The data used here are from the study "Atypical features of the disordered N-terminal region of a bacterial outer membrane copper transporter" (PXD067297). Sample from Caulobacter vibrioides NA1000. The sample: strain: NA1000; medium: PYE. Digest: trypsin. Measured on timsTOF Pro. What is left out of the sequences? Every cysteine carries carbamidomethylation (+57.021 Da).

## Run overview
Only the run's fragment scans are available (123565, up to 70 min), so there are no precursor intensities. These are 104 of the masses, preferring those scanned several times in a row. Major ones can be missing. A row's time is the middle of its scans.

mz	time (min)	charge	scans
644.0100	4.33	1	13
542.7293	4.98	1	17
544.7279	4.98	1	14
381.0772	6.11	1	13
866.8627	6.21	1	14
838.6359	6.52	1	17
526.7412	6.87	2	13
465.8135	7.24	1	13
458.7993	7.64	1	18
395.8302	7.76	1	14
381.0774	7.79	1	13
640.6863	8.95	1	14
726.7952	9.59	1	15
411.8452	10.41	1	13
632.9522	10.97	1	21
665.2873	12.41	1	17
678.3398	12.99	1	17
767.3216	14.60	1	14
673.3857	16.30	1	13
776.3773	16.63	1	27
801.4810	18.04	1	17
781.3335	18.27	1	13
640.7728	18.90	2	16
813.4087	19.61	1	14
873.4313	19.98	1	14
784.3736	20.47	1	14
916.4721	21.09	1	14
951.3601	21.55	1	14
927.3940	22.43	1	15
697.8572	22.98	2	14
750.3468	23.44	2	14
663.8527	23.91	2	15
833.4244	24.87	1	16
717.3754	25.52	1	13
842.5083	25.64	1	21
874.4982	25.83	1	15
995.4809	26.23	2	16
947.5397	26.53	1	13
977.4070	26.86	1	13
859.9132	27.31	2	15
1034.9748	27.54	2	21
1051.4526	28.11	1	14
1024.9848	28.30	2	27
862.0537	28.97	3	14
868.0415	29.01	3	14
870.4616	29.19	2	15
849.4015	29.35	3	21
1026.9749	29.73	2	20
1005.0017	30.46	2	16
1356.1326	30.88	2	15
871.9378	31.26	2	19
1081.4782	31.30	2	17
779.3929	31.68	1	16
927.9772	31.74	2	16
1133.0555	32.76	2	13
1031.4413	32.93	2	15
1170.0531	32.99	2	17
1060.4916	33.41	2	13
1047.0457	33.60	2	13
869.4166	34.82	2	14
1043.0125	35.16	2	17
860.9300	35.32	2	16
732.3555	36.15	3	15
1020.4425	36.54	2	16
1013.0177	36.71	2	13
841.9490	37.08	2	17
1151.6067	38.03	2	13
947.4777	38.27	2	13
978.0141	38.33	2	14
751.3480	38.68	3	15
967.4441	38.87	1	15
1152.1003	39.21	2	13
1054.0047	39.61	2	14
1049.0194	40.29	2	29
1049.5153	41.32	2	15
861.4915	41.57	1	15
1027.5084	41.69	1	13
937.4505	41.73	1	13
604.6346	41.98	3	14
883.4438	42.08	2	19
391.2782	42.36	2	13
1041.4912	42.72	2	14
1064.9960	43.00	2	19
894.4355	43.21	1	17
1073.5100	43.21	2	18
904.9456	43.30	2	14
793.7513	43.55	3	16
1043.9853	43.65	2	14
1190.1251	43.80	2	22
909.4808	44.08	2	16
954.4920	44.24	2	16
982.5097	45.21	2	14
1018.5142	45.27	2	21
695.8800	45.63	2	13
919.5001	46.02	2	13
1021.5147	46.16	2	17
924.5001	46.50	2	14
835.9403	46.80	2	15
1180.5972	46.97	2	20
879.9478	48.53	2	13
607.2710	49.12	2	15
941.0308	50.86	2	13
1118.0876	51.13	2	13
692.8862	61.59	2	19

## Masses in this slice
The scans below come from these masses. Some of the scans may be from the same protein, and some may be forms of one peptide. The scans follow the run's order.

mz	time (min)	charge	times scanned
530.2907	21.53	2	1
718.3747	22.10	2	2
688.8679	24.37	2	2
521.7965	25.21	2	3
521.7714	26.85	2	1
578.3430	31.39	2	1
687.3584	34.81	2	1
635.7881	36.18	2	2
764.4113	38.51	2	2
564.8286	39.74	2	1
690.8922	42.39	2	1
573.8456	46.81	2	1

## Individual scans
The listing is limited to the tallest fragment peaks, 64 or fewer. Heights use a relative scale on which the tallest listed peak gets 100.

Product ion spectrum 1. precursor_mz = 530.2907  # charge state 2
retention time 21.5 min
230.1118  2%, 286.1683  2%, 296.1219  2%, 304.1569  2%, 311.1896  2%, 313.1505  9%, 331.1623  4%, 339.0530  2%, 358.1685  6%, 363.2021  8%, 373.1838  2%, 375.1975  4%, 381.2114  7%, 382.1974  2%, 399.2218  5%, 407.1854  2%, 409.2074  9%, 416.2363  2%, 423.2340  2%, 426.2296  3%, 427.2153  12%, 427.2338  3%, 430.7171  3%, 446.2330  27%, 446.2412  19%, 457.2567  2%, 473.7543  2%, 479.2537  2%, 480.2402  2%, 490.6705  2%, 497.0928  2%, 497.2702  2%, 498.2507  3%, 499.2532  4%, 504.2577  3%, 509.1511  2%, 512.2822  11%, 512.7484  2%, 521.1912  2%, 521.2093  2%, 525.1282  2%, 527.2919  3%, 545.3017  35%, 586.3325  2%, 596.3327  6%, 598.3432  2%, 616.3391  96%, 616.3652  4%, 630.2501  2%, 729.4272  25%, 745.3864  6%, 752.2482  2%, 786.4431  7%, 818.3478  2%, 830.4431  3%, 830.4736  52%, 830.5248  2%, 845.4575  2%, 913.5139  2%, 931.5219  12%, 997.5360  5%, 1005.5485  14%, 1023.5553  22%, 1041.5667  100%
Leading candidate: QTTIAVAAER
Match probability: 99%
Source protein: Porphobilinogen deaminase (hemC, B8GXG1)
Interpreted peaks: 230.1118 (b2) | 304.1569 (y2) | 313.1505 (b3-H2O) | 331.1623 (b3) | 358.1685 (y3-NH3) | 375.1975 (y3) | 426.2296 (b4-H2O) | 427.2153 (b4-NH3) | 446.2330 (y4) | 457.2567 (y9-H2O++) | 497.2702 (b5-H2O) | 498.2507 (b5-NH3) | 527.2919 (y5-H2O) | 545.3017 (y5) | 596.3327 (b6-H2O) | 616.3391 (y6) | 729.4272 (y7) | 830.4736 (y8) | 913.5139 (y9-H2O) | 931.5219 (y9)

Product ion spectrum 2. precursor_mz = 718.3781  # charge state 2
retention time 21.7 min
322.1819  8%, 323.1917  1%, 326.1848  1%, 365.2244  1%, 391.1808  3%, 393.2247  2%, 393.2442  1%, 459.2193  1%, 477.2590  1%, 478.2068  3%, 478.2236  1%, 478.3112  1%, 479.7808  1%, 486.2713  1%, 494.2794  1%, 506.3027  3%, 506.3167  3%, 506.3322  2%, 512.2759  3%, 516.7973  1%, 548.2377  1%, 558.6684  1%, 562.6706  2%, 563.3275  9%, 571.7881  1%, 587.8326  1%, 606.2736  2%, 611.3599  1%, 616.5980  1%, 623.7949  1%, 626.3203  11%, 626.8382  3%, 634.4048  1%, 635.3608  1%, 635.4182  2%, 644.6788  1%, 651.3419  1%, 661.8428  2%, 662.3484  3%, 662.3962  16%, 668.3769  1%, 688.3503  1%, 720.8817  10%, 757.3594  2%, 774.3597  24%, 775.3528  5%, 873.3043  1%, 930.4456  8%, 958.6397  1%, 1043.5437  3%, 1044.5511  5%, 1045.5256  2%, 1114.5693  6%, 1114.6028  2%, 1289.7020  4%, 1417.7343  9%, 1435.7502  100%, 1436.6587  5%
Leading candidate: IAHALGVPAGASKDE
Match probability: 99%
Source protein: Porphobilinogen deaminase (hemC, B8GXG1)
Interpreted peaks: 322.1819 (b3) | 391.1808 (y3) | 393.2247 (b4) | 478.2068 (y4) | 478.3112 (a5) | 479.7808 (b11++) | 506.3027 (b5) | 563.3275 (b6) | 606.2736 (y6) | 626.3203 (y13++) | 634.4048 (a7) | 661.8428 (y14++) | 662.3962 (b7) | 774.3597 (y8) | 930.4456 (y10) | 1043.5437 (y11) | 1114.5693 (y12) | 1435.7502 (precursor)

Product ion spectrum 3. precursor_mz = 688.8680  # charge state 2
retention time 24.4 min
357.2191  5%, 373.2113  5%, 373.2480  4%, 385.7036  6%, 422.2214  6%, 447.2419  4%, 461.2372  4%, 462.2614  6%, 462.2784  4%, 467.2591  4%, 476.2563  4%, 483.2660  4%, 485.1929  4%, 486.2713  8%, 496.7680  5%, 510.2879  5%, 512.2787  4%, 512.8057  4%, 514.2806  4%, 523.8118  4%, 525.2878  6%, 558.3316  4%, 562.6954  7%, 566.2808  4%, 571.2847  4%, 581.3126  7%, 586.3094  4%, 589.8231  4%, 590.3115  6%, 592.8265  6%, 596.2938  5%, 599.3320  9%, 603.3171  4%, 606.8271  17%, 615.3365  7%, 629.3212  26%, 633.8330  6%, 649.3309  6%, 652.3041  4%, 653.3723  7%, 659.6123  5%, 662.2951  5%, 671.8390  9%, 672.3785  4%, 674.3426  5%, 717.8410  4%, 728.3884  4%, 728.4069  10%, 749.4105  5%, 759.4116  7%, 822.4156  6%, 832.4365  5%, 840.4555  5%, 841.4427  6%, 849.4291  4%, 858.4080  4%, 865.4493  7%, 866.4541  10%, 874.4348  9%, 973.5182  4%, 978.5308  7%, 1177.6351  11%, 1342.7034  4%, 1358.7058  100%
Leading candidate: QAQALHVRPDLE
Match probability: 99%
Source protein: Porphobilinogen deaminase (hemC, B8GXG1)
Interpreted peaks: 512.2787 (b5) | 525.2878 (y9++) | 606.8271 (b11-NH3++) | 615.3365 (b11++) | 629.3212 (y5) | 649.3309 (b6) | 728.3884 (y6) | 865.4493 (y7) | 978.5308 (y8) | 1177.6351 (y10)

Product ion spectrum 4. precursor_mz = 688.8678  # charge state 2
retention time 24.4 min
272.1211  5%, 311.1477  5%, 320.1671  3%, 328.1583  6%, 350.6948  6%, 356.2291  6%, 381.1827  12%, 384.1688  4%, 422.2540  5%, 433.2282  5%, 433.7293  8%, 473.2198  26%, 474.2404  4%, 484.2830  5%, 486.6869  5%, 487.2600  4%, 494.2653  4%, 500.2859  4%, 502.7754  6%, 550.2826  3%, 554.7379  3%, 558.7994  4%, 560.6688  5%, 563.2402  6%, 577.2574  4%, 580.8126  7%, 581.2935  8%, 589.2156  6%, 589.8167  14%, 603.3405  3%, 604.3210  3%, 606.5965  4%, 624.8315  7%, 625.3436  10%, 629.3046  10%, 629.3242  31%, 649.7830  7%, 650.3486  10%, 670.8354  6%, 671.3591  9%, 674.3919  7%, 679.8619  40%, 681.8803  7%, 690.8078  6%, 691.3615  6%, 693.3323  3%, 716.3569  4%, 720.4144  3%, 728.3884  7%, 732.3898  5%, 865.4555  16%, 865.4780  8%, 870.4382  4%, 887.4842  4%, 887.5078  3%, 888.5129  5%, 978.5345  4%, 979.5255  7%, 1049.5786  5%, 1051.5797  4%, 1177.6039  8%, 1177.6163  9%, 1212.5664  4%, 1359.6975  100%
Same precursor as scan 3 and at about the same time. Recurring here: scan 3's y5, y6, y7, y8 and y10.
Leading candidate: QAQALHVRPDLE
Match probability: 99%
Source protein: Porphobilinogen deaminase (hemC, B8GXG1)
Interpreted peaks: 328.1583 (b3) | 381.1827 (b4-H2O) | 433.2282 (y7++) | 473.2198 (y4) | 494.2653 (b5-H2O) | 550.2826 (b10-NH3++) | 558.7994 (b10++) | 580.8126 (y10-NH3++) | 624.8315 (y11++) | 629.3242 (y5) | 679.8619 (precursor-H2O++) | 728.3884 (y6) | 865.4555 (y7) | 887.4842 (b8-NH3) | 978.5345 (y8) | 1049.5786 (y9) | 1177.6163 (y10)

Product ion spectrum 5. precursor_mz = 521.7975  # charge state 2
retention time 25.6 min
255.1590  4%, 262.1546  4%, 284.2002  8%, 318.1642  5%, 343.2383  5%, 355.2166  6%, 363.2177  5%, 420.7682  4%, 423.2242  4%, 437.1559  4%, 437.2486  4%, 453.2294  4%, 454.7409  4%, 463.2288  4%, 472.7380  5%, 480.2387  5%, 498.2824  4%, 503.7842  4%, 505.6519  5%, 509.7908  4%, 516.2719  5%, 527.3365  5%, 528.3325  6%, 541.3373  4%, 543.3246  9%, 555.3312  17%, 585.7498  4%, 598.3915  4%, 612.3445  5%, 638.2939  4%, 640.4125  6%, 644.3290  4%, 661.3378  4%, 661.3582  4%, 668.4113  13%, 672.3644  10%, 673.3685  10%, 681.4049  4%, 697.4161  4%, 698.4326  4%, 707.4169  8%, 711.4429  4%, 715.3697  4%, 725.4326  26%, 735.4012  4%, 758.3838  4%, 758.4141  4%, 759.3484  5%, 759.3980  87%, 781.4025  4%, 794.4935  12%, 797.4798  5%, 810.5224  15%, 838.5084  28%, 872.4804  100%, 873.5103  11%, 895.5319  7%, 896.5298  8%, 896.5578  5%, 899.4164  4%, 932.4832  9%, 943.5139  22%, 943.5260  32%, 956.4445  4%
Leading candidate: VALSRPTIGE
Match probability: 99%
Source protein: 6-carboxy-5,6,7,8-tetrahydropterin synthase (CCNA_03260, A0A0H3CB73)
Interpreted peaks: 255.1590 (b5-H2O++) | 284.2002 (b3) | 318.1642 (y3) | 363.2177 (b7++) | 516.2719 (y5) | 527.3365 (b5) | 672.3644 (y6) | 707.4169 (b7-H2O) | 725.4326 (b7) | 759.3980 (y7) | 810.5224 (a8) | 838.5084 (b8) | 872.4804 (y8) | 895.5319 (b9) | 896.5298 (b9 M+1) | 943.5260 (y9)

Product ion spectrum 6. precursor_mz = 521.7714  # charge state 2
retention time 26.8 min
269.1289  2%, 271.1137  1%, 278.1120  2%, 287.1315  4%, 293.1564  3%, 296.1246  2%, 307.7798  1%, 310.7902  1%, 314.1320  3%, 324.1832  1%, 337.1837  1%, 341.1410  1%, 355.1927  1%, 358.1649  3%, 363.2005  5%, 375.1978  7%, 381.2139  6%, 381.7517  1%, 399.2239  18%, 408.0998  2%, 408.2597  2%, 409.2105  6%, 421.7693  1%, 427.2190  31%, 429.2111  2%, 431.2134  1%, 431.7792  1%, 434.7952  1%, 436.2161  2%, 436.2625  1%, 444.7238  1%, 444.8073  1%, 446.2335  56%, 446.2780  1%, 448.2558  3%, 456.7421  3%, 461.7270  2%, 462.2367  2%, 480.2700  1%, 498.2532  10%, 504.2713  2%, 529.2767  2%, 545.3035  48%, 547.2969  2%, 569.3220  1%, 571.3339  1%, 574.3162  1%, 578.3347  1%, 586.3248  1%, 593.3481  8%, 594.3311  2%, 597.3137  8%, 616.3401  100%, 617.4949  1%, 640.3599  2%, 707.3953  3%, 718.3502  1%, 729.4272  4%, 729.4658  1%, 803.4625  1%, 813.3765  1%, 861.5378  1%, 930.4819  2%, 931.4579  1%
Relative to scan 1, this peptide measures about 17.04 Da lighter. Shared peaks include that scan's y3, y4, y5, y6 and y7. Moved by the same mass: that scan's b3 to 314.1320.
Leading candidate: [-17.0265]-QTTIAVAAER
Match probability: 90%
Source protein: Porphobilinogen deaminase (hemC, B8GXG1)
Interpreted peaks: 287.1315 (y2-NH3) | 296.1246 (b3-H2O) | 314.1320 (b3) | 375.1978 (y3) | 399.2239 (a4) | 409.2105 (b4-H2O) | 427.2190 (b4) | 429.2111 (y4-NH3) | 446.2335 (y4) | 498.2532 (b5) | 545.3035 (y5) | 597.3137 (b6) | 616.3401 (y6) | 729.4272 (y7)

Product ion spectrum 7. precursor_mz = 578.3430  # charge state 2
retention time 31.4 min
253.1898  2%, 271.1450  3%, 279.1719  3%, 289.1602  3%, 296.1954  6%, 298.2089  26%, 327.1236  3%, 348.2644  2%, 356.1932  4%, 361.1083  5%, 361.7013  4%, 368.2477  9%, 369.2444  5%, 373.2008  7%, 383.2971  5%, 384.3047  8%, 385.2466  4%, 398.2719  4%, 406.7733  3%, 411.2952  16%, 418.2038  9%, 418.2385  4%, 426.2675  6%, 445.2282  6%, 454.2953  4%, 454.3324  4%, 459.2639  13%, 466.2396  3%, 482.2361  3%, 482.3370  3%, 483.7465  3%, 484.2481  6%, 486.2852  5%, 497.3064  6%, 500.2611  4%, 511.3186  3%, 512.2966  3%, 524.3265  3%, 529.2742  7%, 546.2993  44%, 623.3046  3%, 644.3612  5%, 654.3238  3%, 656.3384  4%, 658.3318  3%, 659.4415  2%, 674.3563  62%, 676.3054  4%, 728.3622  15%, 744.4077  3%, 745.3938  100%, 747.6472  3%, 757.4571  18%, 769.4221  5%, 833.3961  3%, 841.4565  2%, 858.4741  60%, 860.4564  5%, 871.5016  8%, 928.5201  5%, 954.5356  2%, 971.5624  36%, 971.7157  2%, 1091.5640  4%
Leading candidate: AILLAQSGLNR
Match probability: 99%
Source protein: Porphobilinogen deaminase (hemC, B8GXG1)
Interpreted peaks: 289.1602 (y2) | 298.2089 (b3) | 373.2008 (y7++) | 411.2952 (b4) | 426.2675 (LLAQ internal) | 459.2639 (y4) | 482.3370 (b5) | 486.2852 (y9++) | 529.2742 (y5-NH3) | 546.2993 (y5) | 656.3384 (y6-H2O) | 674.3563 (y6) | 728.3622 (y7-NH3) | 745.3938 (y7) | 841.4565 (y8-NH3) | 858.4741 (y8) | 954.5356 (y9-NH3) | 971.5624 (y9)

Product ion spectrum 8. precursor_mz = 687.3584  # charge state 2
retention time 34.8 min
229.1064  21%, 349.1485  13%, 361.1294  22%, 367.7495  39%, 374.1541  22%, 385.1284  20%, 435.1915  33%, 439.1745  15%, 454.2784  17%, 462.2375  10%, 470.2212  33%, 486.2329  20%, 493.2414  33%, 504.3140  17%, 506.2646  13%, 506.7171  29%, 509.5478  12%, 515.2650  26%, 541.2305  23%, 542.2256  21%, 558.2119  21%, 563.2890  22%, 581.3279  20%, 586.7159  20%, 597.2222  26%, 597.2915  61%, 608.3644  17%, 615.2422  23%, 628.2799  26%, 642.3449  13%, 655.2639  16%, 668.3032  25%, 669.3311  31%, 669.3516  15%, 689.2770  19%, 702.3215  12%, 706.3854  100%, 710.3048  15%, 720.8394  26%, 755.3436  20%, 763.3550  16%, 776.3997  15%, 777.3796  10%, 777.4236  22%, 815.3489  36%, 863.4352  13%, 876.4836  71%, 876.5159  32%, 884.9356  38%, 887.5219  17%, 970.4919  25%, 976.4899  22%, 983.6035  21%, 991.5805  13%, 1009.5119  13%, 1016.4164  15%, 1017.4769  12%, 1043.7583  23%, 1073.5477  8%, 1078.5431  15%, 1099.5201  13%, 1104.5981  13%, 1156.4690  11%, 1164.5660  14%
Leading candidate: DPGDIVAPTYLGR
Match probability: 98%
Source protein: Molybdopterin-guanine dinucleotide biosynthesis protein A (CCNA_00019, A0A0H3C2J2)
Interpreted peaks: 385.1284 (b4) | 581.3279 (y11++) | 597.2915 (b6) | 706.3854 (y6) | 777.4236 (y7) | 876.4836 (y8) | 1104.5981 (y10)

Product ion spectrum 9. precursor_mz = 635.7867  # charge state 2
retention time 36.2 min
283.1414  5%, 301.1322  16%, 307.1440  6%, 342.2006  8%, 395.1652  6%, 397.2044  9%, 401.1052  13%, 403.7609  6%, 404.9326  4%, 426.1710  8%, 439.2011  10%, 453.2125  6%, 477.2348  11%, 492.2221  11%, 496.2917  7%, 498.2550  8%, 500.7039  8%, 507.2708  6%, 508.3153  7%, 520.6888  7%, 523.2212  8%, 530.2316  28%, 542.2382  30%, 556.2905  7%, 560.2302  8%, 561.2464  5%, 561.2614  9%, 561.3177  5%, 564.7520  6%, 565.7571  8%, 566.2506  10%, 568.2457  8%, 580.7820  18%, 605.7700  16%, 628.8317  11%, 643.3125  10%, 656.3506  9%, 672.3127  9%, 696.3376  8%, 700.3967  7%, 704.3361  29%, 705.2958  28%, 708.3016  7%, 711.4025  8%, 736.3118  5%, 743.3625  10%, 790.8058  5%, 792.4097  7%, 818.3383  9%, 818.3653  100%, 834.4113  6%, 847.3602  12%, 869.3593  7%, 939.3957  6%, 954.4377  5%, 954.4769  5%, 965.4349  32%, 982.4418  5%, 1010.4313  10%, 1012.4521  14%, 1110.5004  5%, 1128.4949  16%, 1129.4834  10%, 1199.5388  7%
Leading candidate: AAYFDAAHYIE
Match probability: 99%
Source protein: 6-carboxy-5,6,7,8-tetrahydropterin synthase (CCNA_03260, A0A0H3CB73)
Interpreted peaks: 395.1652 (DAAH internal) | 453.2125 (b4) | 561.2614 (y4) | 564.7520 (y9++) | 568.2457 (b5) | 818.3653 (y7) | 847.3602 (b8) | 965.4349 (y8) | 982.4418 (a9) | 1010.4313 (b9) | 1128.4949 (y9) | 1199.5388 (y10)

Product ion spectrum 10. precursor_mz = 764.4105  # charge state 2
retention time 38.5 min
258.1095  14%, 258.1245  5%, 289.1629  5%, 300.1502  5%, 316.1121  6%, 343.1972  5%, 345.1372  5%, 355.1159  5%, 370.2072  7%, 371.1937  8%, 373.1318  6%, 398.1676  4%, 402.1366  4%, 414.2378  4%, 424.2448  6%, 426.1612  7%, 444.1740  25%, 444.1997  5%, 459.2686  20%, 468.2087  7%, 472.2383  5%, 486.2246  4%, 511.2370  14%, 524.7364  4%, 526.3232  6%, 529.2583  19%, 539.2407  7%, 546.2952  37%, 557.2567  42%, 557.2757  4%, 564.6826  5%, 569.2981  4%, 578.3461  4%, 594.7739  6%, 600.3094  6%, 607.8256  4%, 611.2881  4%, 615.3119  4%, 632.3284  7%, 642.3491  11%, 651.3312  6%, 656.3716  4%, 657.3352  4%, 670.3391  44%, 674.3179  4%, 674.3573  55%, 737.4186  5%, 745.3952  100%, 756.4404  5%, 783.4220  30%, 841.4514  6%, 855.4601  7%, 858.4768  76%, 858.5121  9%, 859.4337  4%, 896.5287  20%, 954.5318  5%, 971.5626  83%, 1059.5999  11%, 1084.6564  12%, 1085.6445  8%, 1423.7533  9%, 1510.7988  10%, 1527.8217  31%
Relative to scan 7, this peptide measures about 372.13 Da heavier. Shared peaks include that scan's y2, y4, y5, y6, y7, y8 and y9. Moved by the same mass: scan 7's b3 to 670.3391 (b7 here), b4 to 783.4220 (b8 here).
Leading candidate: GEADAILLAQSGLNR
Match probability: 99%
Source protein: Porphobilinogen deaminase (hemC, B8GXG1)
Interpreted peaks: 258.1095 (b3) | 289.1629 (y2) | 316.1121 (EAD internal) | 371.1937 (ADAI internal) | 373.1318 (b4) | 426.1612 (b5-H2O) | 444.1740 (b5) | 459.2686 (y4) | 529.2583 (a6) | 539.2407 (b6-H2O) | 546.2952 (y5) | 557.2567 (b6) | 578.3461 (y11++) | 642.3491 (a7) | 657.3352 (y6-NH3) | 670.3391 (b7) | 674.3573 (y6) | 745.3952 (y7) | 783.4220 (b8) | 841.4514 (y8-NH3) | 858.4768 (y8) | 954.5318 (y9-NH3) | 971.5626 (y9) | 1084.6564 (y10) | 1527.8217 (precursor)

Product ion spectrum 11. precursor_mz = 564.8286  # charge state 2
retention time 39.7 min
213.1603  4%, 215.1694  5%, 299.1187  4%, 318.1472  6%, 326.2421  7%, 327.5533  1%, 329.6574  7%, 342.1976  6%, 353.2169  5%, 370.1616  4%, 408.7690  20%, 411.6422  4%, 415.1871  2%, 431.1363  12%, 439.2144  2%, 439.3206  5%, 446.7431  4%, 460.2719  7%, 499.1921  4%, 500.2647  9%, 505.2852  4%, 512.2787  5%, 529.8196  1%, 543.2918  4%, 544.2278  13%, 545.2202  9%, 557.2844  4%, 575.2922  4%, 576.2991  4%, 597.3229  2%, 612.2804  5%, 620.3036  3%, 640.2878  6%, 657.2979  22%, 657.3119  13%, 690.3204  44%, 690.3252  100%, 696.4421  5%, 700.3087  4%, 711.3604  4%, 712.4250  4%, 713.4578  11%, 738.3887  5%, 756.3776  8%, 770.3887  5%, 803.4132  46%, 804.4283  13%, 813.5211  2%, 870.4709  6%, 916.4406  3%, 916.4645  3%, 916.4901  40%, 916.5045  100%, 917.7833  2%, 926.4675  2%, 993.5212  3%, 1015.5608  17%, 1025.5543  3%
Leading candidate: LVLLDDAEIK
Match probability: 99%
Source protein: ABC transporter-associated protein SufB (sufB, A0A0H3C9H3)
Interpreted peaks: 213.1603 (b2) | 326.2421 (b3) | 342.1976 (LLD internal) | 431.1363 (DDAE internal) | 439.3206 (b4) | 460.2719 (y4) | 557.2844 (y5-H2O) | 575.2922 (y5) | 690.3252 (y6) | 803.4132 (y7) | 916.5045 (y8) | 1015.5608 (y9)

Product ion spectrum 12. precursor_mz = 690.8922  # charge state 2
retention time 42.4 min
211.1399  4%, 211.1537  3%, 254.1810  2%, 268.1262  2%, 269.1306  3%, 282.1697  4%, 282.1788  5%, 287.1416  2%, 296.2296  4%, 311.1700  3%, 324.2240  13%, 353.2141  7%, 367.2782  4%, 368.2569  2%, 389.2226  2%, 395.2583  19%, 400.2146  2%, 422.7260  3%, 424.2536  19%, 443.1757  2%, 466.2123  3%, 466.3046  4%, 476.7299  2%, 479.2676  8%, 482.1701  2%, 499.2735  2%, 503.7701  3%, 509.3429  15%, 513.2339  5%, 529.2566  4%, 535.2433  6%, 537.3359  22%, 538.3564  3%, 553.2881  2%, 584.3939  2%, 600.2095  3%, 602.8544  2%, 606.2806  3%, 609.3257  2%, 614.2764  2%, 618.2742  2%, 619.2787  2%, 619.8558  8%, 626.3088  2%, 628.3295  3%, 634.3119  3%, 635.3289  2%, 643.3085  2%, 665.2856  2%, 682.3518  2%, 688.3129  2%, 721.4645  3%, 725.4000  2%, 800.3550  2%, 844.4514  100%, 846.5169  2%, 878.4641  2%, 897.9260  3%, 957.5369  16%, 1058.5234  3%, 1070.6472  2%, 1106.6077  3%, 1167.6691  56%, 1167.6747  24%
Leading candidate: AAAPLIPIVTSGDR
Match probability: 99%
Source protein: Porphobilinogen deaminase (hemC, B8GXG1)
Interpreted peaks: 282.1788 (APL internal) | 311.1700 (b4) | 324.2240 (PLI internal) | 353.2141 (AAPL internal) | 422.7260 (y8++) | 424.2536 (b5) | 479.2676 (y9++) | 509.3429 (a6) | 535.2433 (y5) | 537.3359 (b6) | 619.8558 (y12++) | 634.3119 (y6) | 844.4514 (y8) | 957.5369 (y9) | 1167.6747 (y11)

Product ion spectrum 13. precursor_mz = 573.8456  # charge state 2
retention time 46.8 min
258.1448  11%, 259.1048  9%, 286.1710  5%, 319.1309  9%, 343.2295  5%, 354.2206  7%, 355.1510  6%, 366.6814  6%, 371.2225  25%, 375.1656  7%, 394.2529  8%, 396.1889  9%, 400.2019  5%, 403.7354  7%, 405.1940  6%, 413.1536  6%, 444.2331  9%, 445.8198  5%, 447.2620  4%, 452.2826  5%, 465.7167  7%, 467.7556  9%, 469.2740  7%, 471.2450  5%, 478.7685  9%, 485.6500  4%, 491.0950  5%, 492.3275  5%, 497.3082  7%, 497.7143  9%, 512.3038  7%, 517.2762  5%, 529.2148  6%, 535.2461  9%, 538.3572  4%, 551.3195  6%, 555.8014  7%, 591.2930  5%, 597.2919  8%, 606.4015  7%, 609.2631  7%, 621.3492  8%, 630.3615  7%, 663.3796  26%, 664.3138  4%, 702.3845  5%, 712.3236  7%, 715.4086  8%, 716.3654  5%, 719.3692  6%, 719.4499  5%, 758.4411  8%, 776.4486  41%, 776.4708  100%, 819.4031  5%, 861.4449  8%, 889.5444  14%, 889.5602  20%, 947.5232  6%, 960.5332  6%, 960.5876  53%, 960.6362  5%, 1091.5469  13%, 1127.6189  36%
Leading candidate: SVALLVNGFVK
Match probability: 70%
Source protein: ABC transporter-associated protein SufB (sufB, A0A0H3C9H3), if the peptide is right
Interpreted peaks: 258.1448 (b3) | 371.2225 (b4) | 663.3796 (y6) | 776.4708 (y7) | 889.5444 (y8) | 960.5876 (y9)

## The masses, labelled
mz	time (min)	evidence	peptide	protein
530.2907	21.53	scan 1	QTTIAVAAER	hemC
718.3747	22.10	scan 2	IAHALGVPAGASKDE	hemC
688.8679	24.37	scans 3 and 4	QAQALHVRPDLE	hemC
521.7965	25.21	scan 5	VALSRPTIGE	6-carboxy-5,6,7,8-tetrahydropterin synthase (A0A0H3CB73)
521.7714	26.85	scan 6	[-17.0265]-QTTIAVAAER	hemC
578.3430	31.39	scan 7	AILLAQSGLNR	hemC
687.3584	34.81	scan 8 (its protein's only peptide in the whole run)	DPGDIVAPTYLGR	Molybdopterin-guanine dinucleotide biosynthesis protein A (A0A0H3C2J2) (rests on one peptide)
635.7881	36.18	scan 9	AAYFDAAHYIE	6-carboxy-5,6,7,8-tetrahydropterin synthase (A0A0H3CB73)
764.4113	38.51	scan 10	GEADAILLAQSGLNR	hemC
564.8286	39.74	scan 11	LVLLDDAEIK	sufB
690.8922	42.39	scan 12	AAAPLIPIVTSGDR	hemC
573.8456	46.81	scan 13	SVALLVNGFVK (uncertain)	sufB, if the peptide is right

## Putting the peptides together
- Scans 1, 2, 3, 4, 6, 7, 10 and 12: 6 peptides of Porphobilinogen deaminase (hemC, B8GXG1). These scans cover residues 28-42, 45-58, 144-155, 173-187 and 233-242 of its 322 residues.
- Scans 5 and 9: 2 peptides of 6-carboxy-5,6,7,8-tetrahydropterin synthase (CCNA_03260, A0A0H3CB73). These scans cover residues 10-20 and 106-115 of its 121 residues.